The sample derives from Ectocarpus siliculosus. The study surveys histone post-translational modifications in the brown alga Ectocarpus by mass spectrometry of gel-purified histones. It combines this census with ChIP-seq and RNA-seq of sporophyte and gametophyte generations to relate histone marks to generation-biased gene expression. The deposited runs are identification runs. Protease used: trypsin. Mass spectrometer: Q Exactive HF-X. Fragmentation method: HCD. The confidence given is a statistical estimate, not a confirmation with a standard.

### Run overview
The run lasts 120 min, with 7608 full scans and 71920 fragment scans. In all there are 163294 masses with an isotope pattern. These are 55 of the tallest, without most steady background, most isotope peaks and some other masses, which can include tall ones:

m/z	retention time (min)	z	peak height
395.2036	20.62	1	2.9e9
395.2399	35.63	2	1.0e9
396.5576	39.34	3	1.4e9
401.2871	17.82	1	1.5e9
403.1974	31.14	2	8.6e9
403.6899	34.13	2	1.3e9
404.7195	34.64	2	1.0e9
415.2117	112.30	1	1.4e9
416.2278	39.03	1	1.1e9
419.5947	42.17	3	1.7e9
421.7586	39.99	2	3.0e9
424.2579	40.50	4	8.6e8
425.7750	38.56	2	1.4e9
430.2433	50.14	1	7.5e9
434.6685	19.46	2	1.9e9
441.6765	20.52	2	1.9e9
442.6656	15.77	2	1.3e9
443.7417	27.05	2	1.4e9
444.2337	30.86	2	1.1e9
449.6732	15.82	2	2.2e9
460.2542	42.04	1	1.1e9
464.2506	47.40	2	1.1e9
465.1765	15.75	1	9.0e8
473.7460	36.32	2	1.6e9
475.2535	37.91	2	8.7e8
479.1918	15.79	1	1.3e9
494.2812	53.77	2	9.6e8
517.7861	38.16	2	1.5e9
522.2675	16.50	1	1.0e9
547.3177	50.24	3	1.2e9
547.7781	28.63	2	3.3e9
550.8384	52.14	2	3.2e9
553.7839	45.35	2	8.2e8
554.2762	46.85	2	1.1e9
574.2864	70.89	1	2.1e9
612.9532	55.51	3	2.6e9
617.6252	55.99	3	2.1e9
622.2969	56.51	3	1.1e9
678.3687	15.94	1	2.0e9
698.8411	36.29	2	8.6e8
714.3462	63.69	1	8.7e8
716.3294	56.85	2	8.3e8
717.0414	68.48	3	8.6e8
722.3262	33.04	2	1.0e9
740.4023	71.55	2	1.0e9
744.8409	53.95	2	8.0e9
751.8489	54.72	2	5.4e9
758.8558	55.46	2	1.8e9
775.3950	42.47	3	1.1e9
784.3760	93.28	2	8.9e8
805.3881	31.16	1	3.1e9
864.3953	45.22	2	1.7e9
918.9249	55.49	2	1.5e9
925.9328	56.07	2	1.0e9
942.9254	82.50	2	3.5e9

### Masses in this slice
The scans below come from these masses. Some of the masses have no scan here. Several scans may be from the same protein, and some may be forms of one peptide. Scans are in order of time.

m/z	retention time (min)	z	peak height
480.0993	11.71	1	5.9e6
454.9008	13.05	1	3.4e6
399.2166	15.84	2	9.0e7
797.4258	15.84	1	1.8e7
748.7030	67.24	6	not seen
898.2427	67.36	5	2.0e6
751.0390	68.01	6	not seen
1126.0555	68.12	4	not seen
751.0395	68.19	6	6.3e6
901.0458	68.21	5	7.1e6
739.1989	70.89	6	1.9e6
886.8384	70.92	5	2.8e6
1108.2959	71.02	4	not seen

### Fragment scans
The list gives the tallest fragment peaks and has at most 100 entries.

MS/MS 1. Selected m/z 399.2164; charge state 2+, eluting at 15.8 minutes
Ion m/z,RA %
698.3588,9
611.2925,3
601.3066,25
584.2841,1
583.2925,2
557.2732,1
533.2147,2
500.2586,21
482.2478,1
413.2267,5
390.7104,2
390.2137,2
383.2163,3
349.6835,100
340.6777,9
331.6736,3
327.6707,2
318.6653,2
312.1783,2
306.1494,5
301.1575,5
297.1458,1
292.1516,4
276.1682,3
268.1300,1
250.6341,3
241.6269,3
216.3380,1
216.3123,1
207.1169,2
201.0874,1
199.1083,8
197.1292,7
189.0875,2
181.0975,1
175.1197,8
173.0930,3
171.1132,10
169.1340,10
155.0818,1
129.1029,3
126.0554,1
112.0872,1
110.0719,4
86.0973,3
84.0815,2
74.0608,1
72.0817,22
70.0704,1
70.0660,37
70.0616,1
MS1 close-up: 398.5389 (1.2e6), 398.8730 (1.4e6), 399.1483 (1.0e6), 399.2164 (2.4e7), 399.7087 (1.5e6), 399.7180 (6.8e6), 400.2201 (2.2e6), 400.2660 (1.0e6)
Assignment: VPTSHTR, confident, 99%
Source protein: Glyceraldehyde-3-phosphate dehydrogenase (GAP, D7FSU9)
Interpreted peaks: 70.0660 immonium P; 72.0817 immonium V; 74.0608 immonium T; 110.0719 immonium H; 112.0872 immonium R-17; 169.1340 a2; 171.1132 int. PT-28; 175.1197 y1; 181.0975 int. PT-18; 189.0875 int. TS; 197.1292 b2; 199.1083 int. PT; 241.6269 y4-18(2+); 250.6341 y4(2+); 276.1682 y2; 292.1516 y5-18(2+); 301.1575 y5(2+); 340.6777 y6-18(2+); 349.6835 y6(2+); 390.2137 p-18(2+); 413.2267 y3; 482.2478 y4-18; 500.2586 y4; 583.2925 y5-18; 584.2841 y5-17; 601.3066 y5; 698.3588 y6

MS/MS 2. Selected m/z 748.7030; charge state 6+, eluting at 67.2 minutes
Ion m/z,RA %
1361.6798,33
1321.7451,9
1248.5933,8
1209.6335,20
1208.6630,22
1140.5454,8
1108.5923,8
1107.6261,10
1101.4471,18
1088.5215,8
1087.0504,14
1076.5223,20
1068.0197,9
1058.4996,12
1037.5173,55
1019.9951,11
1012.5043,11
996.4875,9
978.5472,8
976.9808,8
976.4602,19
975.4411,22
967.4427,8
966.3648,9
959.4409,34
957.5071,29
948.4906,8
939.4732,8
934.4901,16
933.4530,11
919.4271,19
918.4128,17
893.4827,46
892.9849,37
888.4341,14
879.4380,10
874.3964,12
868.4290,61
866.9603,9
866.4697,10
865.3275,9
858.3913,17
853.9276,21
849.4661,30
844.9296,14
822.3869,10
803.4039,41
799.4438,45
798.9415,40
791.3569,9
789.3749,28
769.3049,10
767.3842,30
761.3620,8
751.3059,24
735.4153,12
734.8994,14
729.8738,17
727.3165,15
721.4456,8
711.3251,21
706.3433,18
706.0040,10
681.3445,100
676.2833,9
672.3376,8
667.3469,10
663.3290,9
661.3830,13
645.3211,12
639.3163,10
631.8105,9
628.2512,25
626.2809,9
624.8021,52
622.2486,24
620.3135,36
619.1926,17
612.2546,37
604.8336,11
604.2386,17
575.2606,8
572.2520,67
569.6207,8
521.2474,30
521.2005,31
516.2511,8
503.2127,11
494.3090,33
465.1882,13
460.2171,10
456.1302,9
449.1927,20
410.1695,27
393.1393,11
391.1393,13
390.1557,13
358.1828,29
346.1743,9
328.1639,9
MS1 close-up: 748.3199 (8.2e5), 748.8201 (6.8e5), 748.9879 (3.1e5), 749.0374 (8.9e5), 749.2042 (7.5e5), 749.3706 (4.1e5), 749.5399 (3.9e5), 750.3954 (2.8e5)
Assignment: VPTSHTRNPEEIPFTSTGAEYVC[Carbamidomethyl]ESTGAFLTEEKVQPHLK, probable, 90%
Source protein: Glyceraldehyde-3-phosphate dehydrogenase (GAP, D7FSU9)
Interpreted peaks: 328.1639 int. PFT-18; 346.1743 int. PFT; 494.3090 y4; 569.6207 b15(3+); 604.8336 y10(2+); 624.8021 b11(2+); 661.3830 y11(2+); 672.3376 b12-18(2+); 681.3445 b12(2+); 729.8738 b13(2+); 798.9415 y14(2+); 799.4438 y14(2+) isotope; 803.4039 b14(2+); 844.9296 b15-18(2+); 849.4661 y15(2+); 853.9276 b15(2+); 888.4341 b16-18(2+); 892.9849 y16(2+); 893.4827 y16(2+) isotope; 948.4906 y17-18(2+); 957.5071 y17(2+); 1037.5173 y18(2+); 1076.5223 b20(2+); 1087.0504 y19(2+); 1107.6261 y9; 1208.6630 y10; 1248.5933 b11; 1321.7451 y11; 1361.6798 b12

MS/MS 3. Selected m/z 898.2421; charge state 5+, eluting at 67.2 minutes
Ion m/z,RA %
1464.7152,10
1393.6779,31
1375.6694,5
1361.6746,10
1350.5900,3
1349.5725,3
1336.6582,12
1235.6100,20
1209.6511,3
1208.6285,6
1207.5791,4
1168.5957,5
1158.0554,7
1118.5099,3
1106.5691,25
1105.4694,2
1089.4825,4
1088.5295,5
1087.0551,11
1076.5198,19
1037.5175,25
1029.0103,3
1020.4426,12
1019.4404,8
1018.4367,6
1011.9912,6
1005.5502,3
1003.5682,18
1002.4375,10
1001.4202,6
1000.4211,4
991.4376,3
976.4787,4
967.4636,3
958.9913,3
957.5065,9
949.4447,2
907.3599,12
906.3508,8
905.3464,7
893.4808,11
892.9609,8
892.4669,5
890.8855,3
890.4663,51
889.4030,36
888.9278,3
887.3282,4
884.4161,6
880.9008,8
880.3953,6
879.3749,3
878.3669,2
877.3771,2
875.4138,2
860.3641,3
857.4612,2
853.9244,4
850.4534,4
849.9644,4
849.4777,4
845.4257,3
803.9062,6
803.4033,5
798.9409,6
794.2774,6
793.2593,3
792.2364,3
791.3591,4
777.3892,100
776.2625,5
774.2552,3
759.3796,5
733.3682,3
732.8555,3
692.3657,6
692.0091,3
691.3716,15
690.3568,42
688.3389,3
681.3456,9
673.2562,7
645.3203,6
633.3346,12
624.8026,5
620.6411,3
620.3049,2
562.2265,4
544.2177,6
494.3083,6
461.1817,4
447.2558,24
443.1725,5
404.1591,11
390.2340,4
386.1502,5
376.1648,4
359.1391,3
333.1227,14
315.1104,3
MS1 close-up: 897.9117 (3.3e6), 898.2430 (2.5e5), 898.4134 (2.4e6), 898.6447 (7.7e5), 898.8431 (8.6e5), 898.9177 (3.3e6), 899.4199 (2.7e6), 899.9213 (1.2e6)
Same neutral mass as scan 2, in a different charge state and at about the same time. Shared peaks include scan 2's b15(2+), b20(2+), y4, y14(2+), y15(2+), y17(2+), y18(2+) and y19(2+).
Assignment: VPTSHTRNPEEIPFTSTGAEYVC[Carbamidomethyl]ESTGAFLTEEKVQPHLK, probable, 90%
Source protein: Glyceraldehyde-3-phosphate dehydrogenase (GAP, D7FSU9)
Interpreted peaks: 494.3083 y4; 624.8026 b11(2+); 681.3456 b12(2+); 692.0091 y18(3+); 798.9409 y14(2+); 803.4033 b14(2+); 803.9062 b14(2+) isotope; 845.4257 b15-17(2+); 849.4777 y15(2+); 853.9244 b15(2+); 888.9278 b16-17(2+); 957.5065 y17(2+); 967.4636 b18-18(2+); 976.4787 b18(2+); 1011.9912 b19(2+); 1029.0103 y18-17(2+); 1037.5175 y18(2+); 1076.5198 b20(2+); 1087.0551 y19(2+); 1158.0554 b21(2+); 1168.5957 y20(2+); 1207.5791 b22(2+); 1361.6746 b12

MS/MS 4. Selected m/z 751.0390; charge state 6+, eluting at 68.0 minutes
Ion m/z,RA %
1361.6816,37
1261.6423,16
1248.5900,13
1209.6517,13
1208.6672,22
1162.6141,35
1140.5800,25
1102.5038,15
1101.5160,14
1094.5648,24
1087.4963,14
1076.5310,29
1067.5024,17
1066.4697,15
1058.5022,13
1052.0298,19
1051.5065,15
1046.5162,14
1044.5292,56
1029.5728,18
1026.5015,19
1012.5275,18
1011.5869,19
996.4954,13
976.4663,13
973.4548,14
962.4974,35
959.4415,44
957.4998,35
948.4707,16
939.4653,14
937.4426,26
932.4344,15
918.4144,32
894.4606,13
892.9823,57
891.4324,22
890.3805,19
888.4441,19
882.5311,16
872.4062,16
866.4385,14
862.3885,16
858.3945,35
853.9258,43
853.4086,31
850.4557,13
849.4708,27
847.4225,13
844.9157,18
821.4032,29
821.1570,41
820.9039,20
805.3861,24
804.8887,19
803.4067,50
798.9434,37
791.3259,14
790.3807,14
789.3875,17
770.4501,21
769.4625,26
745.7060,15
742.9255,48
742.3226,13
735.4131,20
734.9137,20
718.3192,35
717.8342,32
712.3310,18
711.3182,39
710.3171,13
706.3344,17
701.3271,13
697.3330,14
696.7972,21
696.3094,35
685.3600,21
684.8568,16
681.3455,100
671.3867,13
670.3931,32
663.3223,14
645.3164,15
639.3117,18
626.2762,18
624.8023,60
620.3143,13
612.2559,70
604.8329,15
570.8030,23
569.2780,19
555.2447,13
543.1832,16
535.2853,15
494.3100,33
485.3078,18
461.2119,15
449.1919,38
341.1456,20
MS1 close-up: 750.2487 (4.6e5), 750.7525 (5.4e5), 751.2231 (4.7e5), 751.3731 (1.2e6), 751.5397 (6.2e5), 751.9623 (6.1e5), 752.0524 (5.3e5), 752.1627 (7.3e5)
Compared with scan 2, the neutral mass is about 14.02 Da heavier. Recurring here: that scan's b15(2+), b20(2+), y4, y10, y10(2+), y14(2+), y15(2+) and y16(2+). Shifted by that mass, divided by the ion's charge: that scan's y18(2+) to 1044.5292.
Assignment: VPTSHTRNPEEIPFTSTGAEYVC[Carbamidomethyl]E[Methyl]STGAFLTEEKVQPHLK, likely, 80%; else VPTSHTRNPEEIPFTSTGAE[Methyl]YVC[Carbamidomethyl]ESTGAFLTEEKVQPHLK, unlikely, 5%
Source protein: Glyceraldehyde-3-phosphate dehydrogenase (GAP, D7FSU9)
Interpreted peaks under the best match: 341.1456 int. NPE; 494.3100 y4; 604.8329 y10(2+); 624.8023 b11(2+); 681.3455 b12(2+); 734.9137 y12(2+); 735.4131 y12(2+) isotope; 798.9434 y14(2+); 803.4067 b14(2+); 805.3861 b22(3+); 844.9157 b15-18(2+); 849.4708 y15(2+); 853.9258 b15(2+); 888.4441 b16-18(2+); 892.9823 y16(2+); 939.4653 b17-17(2+); 1044.5292 y18(2+); 1076.5310 b20(2+); 1208.6672 y10; 1248.5900 b11; 1361.6816 b12

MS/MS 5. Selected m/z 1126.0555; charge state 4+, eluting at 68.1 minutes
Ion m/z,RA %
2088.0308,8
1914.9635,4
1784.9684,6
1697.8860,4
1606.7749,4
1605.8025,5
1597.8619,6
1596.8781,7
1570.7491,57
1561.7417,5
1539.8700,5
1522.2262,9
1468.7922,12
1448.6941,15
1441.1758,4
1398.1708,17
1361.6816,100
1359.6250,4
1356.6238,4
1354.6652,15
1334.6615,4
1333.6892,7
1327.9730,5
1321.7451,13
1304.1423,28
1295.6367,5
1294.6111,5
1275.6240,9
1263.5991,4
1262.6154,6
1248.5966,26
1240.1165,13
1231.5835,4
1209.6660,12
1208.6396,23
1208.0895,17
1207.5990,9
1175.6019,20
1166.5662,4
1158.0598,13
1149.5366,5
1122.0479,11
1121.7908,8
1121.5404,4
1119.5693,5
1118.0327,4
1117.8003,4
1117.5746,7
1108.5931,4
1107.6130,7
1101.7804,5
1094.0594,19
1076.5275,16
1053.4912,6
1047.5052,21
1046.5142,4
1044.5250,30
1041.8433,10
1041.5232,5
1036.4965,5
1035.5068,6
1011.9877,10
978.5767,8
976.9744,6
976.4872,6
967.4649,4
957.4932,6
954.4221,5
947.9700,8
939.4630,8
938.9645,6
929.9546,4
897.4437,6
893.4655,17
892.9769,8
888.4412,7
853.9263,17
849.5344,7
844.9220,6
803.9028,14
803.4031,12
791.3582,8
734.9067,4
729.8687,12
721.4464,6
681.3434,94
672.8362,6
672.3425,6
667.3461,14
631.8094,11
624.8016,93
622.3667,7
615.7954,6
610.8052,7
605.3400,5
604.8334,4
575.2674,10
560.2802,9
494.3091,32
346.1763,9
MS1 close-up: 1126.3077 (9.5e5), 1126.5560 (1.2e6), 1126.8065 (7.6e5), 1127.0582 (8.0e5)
Against scan 2, the neutral mass is about 14.02 Da heavier. Recurring here: that scan's b15(2+), b20(2+), y4, y9, y10, y10(2+), y11 and y16(2+). Shifted by that mass, divided by the ion's charge: that scan's y18(2+) to 1044.5250, y19(2+) to 1094.0594.
Assignment: VPTSHTRNPEEIPFTSTGAEYVC[Carbamidomethyl]E[Methyl]STGAFLTEEKVQPHLK, confident, 99%
Source protein: Glyceraldehyde-3-phosphate dehydrogenase (GAP, D7FSU9)
Interpreted peaks: 346.1763 int. PFT; 494.3091 y4; 560.2802 b10(2+); 604.8334 y10(2+); 605.3400 y5-17; 615.7954 b11-18(2+); 622.3667 y5; 624.8016 b11(2+); 672.3425 b12-18(2+); 672.8362 b12-17(2+); 681.3434 b12(2+); 721.4464 y6; 729.8687 b13(2+); 734.9067 y12(2+); 803.4031 b14(2+); 803.9028 b14(2+) isotope; 844.9220 b15-18(2+); 849.5344 y7; 853.9263 b15(2+); 888.4412 b16-18(2+); 892.9769 y16(2+); 893.4655 b8; 897.4437 b16(2+); 938.9645 b17-18(2+); 939.4630 b17-17(2+); 947.9700 b17(2+); 967.4649 b18-18(2+); 976.4872 b18(2+); 978.5767 y8; 1011.9877 b19(2+); 1035.5068 y18-18(2+); 1044.5250 y18(2+); 1047.5052 y28(3+); 1076.5275 b20(2+); 1094.0594 y19(2+); 1107.6130 y9; 1119.5693 b10; 1121.5404 p-18(4+); 1121.7908 p-17(4+); 1122.0479 p-17(4+) isotope; 1149.5366 b21-17(2+); 1158.0598 b21(2+); 1166.5662 y20-18(2+); 1175.6019 y20(2+); 1207.5990 b22(2+); 1208.6396 y10; 1231.5835 b11-17; 1240.1165 y21(2+); 1248.5966 b11; 1275.6240 y22(2+); 1295.6367 y23-17(2+); 1304.1423 y23(2+); 1321.7451 y11; 1333.6892 a12; 1354.6652 y24(2+); 1361.6816 b12; 1398.1708 y25(2+); 1448.6941 y26(2+); 1468.7922 y12; 1522.2262 y27(2+); 1539.8700 y13; 1561.7417 y28-18(2+); 1570.7491 y28(2+); 1596.8781 y14; 1605.8025 b14; 1784.9684 y16; 2088.0308 y18

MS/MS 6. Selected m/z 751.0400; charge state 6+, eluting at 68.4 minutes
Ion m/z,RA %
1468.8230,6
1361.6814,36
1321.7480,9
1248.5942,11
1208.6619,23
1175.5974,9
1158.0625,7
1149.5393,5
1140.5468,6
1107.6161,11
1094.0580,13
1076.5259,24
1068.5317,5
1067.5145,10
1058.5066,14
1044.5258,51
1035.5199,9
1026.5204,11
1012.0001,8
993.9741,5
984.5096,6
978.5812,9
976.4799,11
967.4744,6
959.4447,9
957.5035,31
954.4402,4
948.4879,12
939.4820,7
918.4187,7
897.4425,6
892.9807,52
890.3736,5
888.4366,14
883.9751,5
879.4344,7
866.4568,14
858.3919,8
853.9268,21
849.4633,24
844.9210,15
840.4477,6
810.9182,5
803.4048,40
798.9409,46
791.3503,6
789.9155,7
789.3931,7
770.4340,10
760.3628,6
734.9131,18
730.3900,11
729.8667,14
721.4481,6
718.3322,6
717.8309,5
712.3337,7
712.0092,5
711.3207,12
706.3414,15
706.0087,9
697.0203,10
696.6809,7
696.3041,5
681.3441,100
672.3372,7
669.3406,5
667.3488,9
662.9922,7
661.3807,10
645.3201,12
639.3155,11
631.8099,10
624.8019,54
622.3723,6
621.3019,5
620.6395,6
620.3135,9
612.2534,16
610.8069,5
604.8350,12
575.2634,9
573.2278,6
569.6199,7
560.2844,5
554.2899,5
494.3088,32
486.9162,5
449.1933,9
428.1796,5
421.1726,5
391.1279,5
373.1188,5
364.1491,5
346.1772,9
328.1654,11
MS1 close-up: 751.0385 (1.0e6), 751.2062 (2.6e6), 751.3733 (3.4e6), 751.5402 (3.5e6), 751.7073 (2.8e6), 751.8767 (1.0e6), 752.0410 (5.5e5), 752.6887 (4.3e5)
The same neutral mass as scan 5, at another charge and at about the same time. The peaks in common include scan 5's y10(2+), y11, y12, y12(2+), y16(2+), y18(2+), y19(2+) and y20(2+).
Assignment: VPTSHTRNPEEIPFTSTGAEYVC[Carbamidomethyl]E[Methyl]STGAFLTEEKVQPHLK, confident, 99%
Source protein: Glyceraldehyde-3-phosphate dehydrogenase (GAP, D7FSU9)
Interpreted peaks: 328.1654 int. PFT-18; 346.1772 int. PFT; 364.1491 int. AEY; 373.1188 int. C[Carbamidomethyl]E[Methyl]S-18; 391.1279 int. C[Carbamidomethyl]E[Methyl]S; 421.1726 int. GAEY; 486.9162 b13(3+); 494.3088 y4; 560.2844 b10(2+); 569.6199 b15(3+); 604.8350 y10(2+); 622.3723 y5; 624.8019 b11(2+); 661.3807 y11(2+); 672.3372 b12-18(2+); 681.3441 b12(2+); 696.6809 y18(3+); 697.0203 y18(3+) isotope; 729.8667 b13(2+); 734.9131 y12(2+); 770.4340 y13(2+); 798.9409 y14(2+); 803.4048 b14(2+); 844.9210 b15-18(2+); 849.4633 y15(2+); 853.9268 b15(2+); 883.9751 y16-18(2+); 888.4366 b16-18(2+); 892.9807 y16(2+); 897.4425 b16(2+); 967.4744 b18-18(2+); 976.4799 b18(2+); 978.5812 y8; 1012.0001 b19(2+); 1035.5199 y18-18(2+); 1044.5258 y18(2+); 1067.5145 b20-18(2+); 1076.5259 b20(2+); 1094.0580 y19(2+); 1107.6161 y9; 1149.5393 b21-17(2+); 1158.0625 b21(2+); 1175.5974 y20(2+); 1208.6619 y10; 1248.5942 b11; 1321.7480 y11; 1361.6814 b12; 1468.8230 y12

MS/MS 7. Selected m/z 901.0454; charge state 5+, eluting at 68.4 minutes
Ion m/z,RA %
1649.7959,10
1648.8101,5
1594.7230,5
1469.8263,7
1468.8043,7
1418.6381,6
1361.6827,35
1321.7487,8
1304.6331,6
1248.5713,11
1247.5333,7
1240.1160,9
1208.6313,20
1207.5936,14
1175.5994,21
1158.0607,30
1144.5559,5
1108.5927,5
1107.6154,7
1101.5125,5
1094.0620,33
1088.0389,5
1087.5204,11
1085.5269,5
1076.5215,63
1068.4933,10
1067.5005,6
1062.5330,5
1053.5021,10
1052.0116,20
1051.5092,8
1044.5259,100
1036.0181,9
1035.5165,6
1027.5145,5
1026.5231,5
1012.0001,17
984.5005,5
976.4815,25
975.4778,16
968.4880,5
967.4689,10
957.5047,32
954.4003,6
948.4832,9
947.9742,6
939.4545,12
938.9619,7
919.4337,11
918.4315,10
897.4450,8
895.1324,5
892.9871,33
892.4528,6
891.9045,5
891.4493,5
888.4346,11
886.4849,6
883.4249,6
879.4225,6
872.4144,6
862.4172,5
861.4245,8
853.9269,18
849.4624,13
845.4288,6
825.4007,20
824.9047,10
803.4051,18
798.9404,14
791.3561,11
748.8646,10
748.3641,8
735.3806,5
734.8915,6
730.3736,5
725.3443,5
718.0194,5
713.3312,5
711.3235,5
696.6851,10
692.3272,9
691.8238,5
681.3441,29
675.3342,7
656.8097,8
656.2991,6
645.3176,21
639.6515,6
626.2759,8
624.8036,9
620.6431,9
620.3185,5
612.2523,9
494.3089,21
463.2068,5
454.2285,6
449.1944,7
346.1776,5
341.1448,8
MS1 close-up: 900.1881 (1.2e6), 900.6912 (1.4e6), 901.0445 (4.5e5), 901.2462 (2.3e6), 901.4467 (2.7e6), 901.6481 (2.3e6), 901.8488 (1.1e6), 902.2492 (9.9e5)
The same neutral mass as scan 5, in a different charge state and at about the same time. Shared peaks include that scan's y9, y11, y12, y16(2+), y18(2+), y19(2+), y20(2+) and y21(2+).
Assignment: VPTSHTRNPEEIPFTSTGAEYVC[Carbamidomethyl]E[Methyl]STGAFLTEEKVQPHLK, likely, 75%; else VPTSHTRNPEEIPFTSTGAEYVC[Carbamidomethyl]ESTGAFLTEEK[Methyl]VQPHLK, unlikely, 10%
Source protein: Glyceraldehyde-3-phosphate dehydrogenase (GAP, D7FSU9)
Interpreted peaks under the best match: 341.1448 int. NPE; 346.1776 int. PFT; 494.3089 y4; 624.8036 b11(2+); 681.3441 b12(2+); 696.6851 y18(3+); 718.0194 b20(3+); 798.9404 y14(2+); 803.4051 b14(2+); 849.4624 y15(2+); 853.9269 b15(2+); 888.4346 b16-18(2+); 892.9871 y16(2+); 897.4450 b16(2+); 938.9619 b17-18(2+); 939.4545 b17-17(2+); 947.9742 b17(2+); 948.4832 b17(2+) isotope; 967.4689 b18-18(2+); 976.4815 b18(2+); 1012.0001 b19(2+); 1035.5165 y18-18(2+); 1036.0181 y18-17(2+); 1044.5259 y18(2+); 1076.5215 b20(2+); 1094.0620 y19(2+); 1107.6154 y9; 1158.0607 b21(2+); 1175.5994 y20(2+); 1207.5936 b22(2+); 1240.1160 y21(2+); 1321.7487 y11; 1361.6827 b12; 1468.8043 y12

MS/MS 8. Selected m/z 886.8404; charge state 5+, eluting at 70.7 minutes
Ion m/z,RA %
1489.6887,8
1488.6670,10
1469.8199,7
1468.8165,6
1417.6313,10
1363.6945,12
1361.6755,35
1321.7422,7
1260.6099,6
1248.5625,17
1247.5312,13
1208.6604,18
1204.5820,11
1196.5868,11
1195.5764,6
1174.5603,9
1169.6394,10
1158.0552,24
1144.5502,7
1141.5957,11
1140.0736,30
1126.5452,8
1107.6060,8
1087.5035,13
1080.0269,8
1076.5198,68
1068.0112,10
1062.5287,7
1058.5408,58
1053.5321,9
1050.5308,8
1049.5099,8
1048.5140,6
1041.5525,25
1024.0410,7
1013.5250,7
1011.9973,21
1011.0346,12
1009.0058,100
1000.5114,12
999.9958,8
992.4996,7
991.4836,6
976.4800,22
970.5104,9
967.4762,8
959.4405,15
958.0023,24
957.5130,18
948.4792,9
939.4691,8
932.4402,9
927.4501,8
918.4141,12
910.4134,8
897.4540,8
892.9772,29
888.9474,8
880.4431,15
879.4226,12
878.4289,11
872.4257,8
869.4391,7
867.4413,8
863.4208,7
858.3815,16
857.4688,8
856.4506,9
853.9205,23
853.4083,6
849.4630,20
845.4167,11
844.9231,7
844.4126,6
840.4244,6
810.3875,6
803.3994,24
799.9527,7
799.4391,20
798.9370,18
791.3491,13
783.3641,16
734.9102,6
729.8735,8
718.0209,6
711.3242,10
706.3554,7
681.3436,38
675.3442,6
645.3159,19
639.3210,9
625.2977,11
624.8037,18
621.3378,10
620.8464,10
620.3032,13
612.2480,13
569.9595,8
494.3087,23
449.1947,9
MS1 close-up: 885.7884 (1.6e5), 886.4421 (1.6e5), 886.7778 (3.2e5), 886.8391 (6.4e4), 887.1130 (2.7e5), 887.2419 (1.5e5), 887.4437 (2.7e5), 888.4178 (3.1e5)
Against scan 3, this peptide measures about 57.01 Da lighter. Shared peaks include that scan's b18(2+), b19(2+), b20(2+), b21(2+), y4, y14(2+), y15(2+) and y17(2+). Shifted by that mass, divided by the ion's charge: that scan's y18(2+) to 1009.0058, y19(2+) to 1058.5408, y20(2+) to 1140.0736.
Assignment: VPTSHTRNPEEIPFTSTGAEYVCESTGAFLTEEKVQPHLK, confident, 99%
Source protein: Glyceraldehyde-3-phosphate dehydrogenase (GAP, D7FSU9)
Interpreted peaks: 494.3087 y4; 624.8037 b11(2+); 681.3436 b12(2+); 718.0209 b20(3+); 729.8735 b13(2+); 734.9102 y12(2+); 798.9370 y14(2+); 799.4391 y14(2+) isotope; 803.3994 b14(2+); 844.9231 b15-18(2+); 845.4167 b15-17(2+); 849.4630 y15(2+); 853.9205 b15(2+); 888.9474 b16-17(2+); 892.9772 y16(2+); 897.4540 b16(2+); 939.4691 b17-17(2+); 948.4792 y17-18(2+); 957.5130 y17(2+); 967.4762 b18-18(2+); 976.4800 b18(2+); 991.4836 y27(3+); 999.9958 y18-18(2+); 1000.5114 y18-17(2+); 1009.0058 y18(2+); 1011.9973 b19(2+); 1058.5408 y19(2+); 1068.0112 b20-17(2+); 1076.5198 b20(2+); 1107.6060 y9; 1140.0736 y20(2+); 1158.0552 b21(2+); 1195.5764 y21-18(2+); 1204.5820 y21(2+); 1208.6604 y10; 1321.7422 y11; 1361.6755 b12; 1417.6313 b26(2+); 1468.8165 y12; 1469.8199 y12 isotope

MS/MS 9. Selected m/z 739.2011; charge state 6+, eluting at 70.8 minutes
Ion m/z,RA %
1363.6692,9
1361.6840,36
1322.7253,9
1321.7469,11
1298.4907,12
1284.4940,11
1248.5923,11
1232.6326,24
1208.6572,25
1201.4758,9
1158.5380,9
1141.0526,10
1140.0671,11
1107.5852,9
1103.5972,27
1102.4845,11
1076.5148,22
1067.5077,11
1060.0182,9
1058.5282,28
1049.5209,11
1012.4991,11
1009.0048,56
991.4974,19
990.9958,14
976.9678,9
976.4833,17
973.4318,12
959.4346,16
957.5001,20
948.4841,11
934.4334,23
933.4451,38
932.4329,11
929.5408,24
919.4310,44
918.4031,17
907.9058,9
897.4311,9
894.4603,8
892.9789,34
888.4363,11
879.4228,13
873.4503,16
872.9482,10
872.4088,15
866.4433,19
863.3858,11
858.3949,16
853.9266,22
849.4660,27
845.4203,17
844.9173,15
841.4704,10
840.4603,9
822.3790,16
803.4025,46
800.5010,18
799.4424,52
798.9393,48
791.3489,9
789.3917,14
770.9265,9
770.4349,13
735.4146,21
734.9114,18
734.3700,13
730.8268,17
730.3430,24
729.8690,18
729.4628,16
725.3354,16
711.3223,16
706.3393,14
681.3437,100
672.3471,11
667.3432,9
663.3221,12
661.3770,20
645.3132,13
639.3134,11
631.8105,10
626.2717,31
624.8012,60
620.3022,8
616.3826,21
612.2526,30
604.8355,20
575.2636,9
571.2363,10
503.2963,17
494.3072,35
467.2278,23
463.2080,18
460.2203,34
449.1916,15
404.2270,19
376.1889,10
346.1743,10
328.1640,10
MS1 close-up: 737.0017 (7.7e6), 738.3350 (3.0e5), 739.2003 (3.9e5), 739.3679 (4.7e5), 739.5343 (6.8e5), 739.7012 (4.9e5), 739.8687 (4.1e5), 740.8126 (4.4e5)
Same neutral mass as scan 8, in a different charge state and at about the same time. The peaks in common include scan 8's y12(2+), y14(2+), y15(2+), y16(2+), y17(2+), y18(2+), y19(2+) and y20(2+).
Assignment: VPTSHTRNPEEIPFTSTGAEYVCESTGAFLTEEKVQPHLK, probable, 90%
Source protein: Glyceraldehyde-3-phosphate dehydrogenase (GAP, D7FSU9)
Interpreted peaks: 328.1640 int. PFT-18; 346.1743 int. PFT; 494.3072 y4; 604.8355 y10(2+); 624.8012 b11(2+); 661.3770 y11(2+); 681.3437 b12(2+); 729.8690 b13(2+); 734.9114 y12(2+); 735.4146 y12(2+) isotope; 770.4349 y13(2+); 798.9393 y14(2+); 799.4424 y14(2+) isotope; 803.4025 b14(2+); 840.4603 y15-18(2+); 844.9173 b15-18(2+); 845.4203 b15-17(2+); 849.4660 y15(2+); 853.9266 b15(2+); 888.4363 b16-18(2+); 892.9789 y16(2+); 948.4841 y17-18(2+); 957.5001 y17(2+); 976.4833 b18(2+); 1009.0048 y18(2+); 1058.5282 y19(2+); 1067.5077 b20-18(2+); 1076.5148 b20(2+); 1140.0671 y20(2+); 1208.6572 y10; 1248.5923 b11; 1321.7469 y11; 1361.6840 b12

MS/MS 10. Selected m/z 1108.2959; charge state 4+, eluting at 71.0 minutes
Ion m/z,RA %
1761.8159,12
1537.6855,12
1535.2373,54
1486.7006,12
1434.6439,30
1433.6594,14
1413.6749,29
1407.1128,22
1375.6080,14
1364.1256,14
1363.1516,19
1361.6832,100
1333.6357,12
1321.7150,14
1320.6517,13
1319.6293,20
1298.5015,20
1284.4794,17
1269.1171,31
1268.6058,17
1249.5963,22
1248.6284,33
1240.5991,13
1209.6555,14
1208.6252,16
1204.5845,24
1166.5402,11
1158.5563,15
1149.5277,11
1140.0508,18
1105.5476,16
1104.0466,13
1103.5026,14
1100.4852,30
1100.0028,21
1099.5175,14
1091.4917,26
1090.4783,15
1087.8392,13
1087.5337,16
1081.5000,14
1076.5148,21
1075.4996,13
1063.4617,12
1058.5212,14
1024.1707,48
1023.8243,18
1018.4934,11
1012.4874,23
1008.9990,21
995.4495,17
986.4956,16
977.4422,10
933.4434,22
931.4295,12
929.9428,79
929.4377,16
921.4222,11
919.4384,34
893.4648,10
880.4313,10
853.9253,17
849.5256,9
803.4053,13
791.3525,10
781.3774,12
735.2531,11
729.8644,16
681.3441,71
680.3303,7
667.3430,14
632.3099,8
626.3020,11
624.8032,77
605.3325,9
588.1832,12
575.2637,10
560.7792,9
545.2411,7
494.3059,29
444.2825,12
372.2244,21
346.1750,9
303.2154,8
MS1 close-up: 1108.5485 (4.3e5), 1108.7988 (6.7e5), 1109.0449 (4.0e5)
The same neutral mass as scan 9, at another charge and at about the same time. The peaks in common include that scan's b13(2+), b14(2+), b15(2+), b20(2+), y4, y18(2+), y19(2+) and y20(2+).
Assignment: VPTSHTRNPEEIPFTSTGAEYVCESTGAFLTEEKVQPHLK, probable, 90%
Source protein: Glyceraldehyde-3-phosphate dehydrogenase (GAP, D7FSU9)
Interpreted peaks: 346.1750 int. PFT; 494.3059 y4; 605.3325 y5-17; 624.8032 b11(2+); 632.3099 b17(3+); 681.3441 b12(2+); 729.8644 b13(2+); 803.4053 b14(2+); 849.5256 y7; 853.9253 b15(2+); 893.4648 b8; 1008.9990 y18(2+); 1023.8243 y28(3+); 1058.5212 y19(2+); 1076.5148 b20(2+); 1104.0466 p-17(4+); 1140.0508 y20(2+); 1149.5277 b21-17(2+); 1204.5845 y21(2+); 1268.6058 y23(2+); 1269.1171 y23(2+) isotope; 1321.7150 y11; 1361.6832 b12; 1486.7006 y27(2+); 1535.2373 y28(2+)

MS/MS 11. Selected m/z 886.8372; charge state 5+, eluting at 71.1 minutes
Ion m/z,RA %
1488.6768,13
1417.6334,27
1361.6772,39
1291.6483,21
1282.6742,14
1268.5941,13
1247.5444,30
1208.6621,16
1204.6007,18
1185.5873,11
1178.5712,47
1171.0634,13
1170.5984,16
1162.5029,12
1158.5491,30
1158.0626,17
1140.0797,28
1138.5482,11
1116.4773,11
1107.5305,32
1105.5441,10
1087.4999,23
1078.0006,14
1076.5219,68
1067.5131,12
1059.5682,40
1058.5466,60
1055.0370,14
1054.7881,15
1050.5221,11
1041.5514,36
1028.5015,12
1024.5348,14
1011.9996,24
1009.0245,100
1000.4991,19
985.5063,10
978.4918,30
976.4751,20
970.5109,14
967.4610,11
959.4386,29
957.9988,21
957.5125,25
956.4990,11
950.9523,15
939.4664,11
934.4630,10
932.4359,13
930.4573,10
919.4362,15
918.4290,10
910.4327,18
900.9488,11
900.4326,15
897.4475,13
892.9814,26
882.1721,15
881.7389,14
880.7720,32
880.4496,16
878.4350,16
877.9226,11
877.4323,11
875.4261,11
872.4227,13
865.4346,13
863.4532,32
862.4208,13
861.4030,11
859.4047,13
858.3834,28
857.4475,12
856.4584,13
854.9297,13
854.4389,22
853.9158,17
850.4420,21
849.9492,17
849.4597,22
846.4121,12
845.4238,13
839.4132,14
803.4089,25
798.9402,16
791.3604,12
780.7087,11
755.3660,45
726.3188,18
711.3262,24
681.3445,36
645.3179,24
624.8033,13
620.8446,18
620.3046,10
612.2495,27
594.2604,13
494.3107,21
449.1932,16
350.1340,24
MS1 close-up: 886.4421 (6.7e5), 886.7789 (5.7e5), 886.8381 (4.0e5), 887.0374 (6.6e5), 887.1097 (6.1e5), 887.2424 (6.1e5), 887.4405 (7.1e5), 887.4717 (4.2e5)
Same neutral mass as scan 10, at another charge and at about the same time. Recurring here: that scan's b11(2+), b12, b12(2+), b14(2+), b15(2+), b20(2+), y4 and y21(2+).
Assignment: VPTSHTRNPEEIPFTSTGAEYVCESTGAFLTEEKVQPHLK, probable, 90%
Source protein: Glyceraldehyde-3-phosphate dehydrogenase (GAP, D7FSU9)
Interpreted peaks: 494.3107 y4; 624.8033 b11(2+); 681.3445 b12(2+); 798.9402 y14(2+); 803.4089 b14(2+); 845.4238 b15-17(2+); 849.4597 y15(2+); 853.9158 b15(2+); 892.9814 y16(2+); 897.4475 b16(2+); 939.4664 b17-17(2+); 957.5125 y17(2+); 967.4610 b18-18(2+); 976.4751 b18(2+); 1000.4991 y18-17(2+); 1009.0245 y18(2+); 1011.9996 b19(2+); 1058.5466 y19(2+); 1067.5131 b20-18(2+); 1076.5219 b20(2+); 1140.0797 y20(2+); 1158.0626 b21(2+); 1204.6007 y21(2+); 1208.6621 y10; 1361.6772 b12; 1417.6334 b26(2+)

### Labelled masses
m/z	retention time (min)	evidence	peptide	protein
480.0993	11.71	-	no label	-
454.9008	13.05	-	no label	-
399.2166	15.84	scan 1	VPTSHTR	GAP
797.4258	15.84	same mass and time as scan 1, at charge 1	VPTSHTR	GAP
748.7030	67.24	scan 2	VPTSHTRNPEEIPFTSTGAEYVC[Carbamidomethyl]ESTGAFLTEEKVQPHLK	GAP
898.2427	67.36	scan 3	VPTSHTRNPEEIPFTSTGAEYVC[Carbamidomethyl]ESTGAFLTEEKVQPHLK	GAP
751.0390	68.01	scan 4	VPTSHTRNPEEIPFTSTGAEYVC[Carbamidomethyl]E[Methyl]STGAFLTEEKVQPHLK (site uncertain)	GAP
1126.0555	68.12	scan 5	VPTSHTRNPEEIPFTSTGAEYVC[Carbamidomethyl]E[Methyl]STGAFLTEEKVQPHLK	GAP
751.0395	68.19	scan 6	VPTSHTRNPEEIPFTSTGAEYVC[Carbamidomethyl]E[Methyl]STGAFLTEEKVQPHLK	GAP
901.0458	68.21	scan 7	VPTSHTRNPEEIPFTSTGAEYVC[Carbamidomethyl]E[Methyl]STGAFLTEEKVQPHLK (site uncertain)	GAP
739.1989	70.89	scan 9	VPTSHTRNPEEIPFTSTGAEYVCESTGAFLTEEKVQPHLK	GAP
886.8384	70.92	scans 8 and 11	VPTSHTRNPEEIPFTSTGAEYVCESTGAFLTEEKVQPHLK	GAP
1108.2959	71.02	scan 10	VPTSHTRNPEEIPFTSTGAEYVCESTGAFLTEEKVQPHLK	GAP

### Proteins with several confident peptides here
- Scans 1, 2, 3, 4, 5, 6, 7, 8, 9, 10 and 11: 2 peptides of Glyceraldehyde-3-phosphate dehydrogenase (GAP, D7FSU9). These scans cover residues 115-154 of its 385 residues.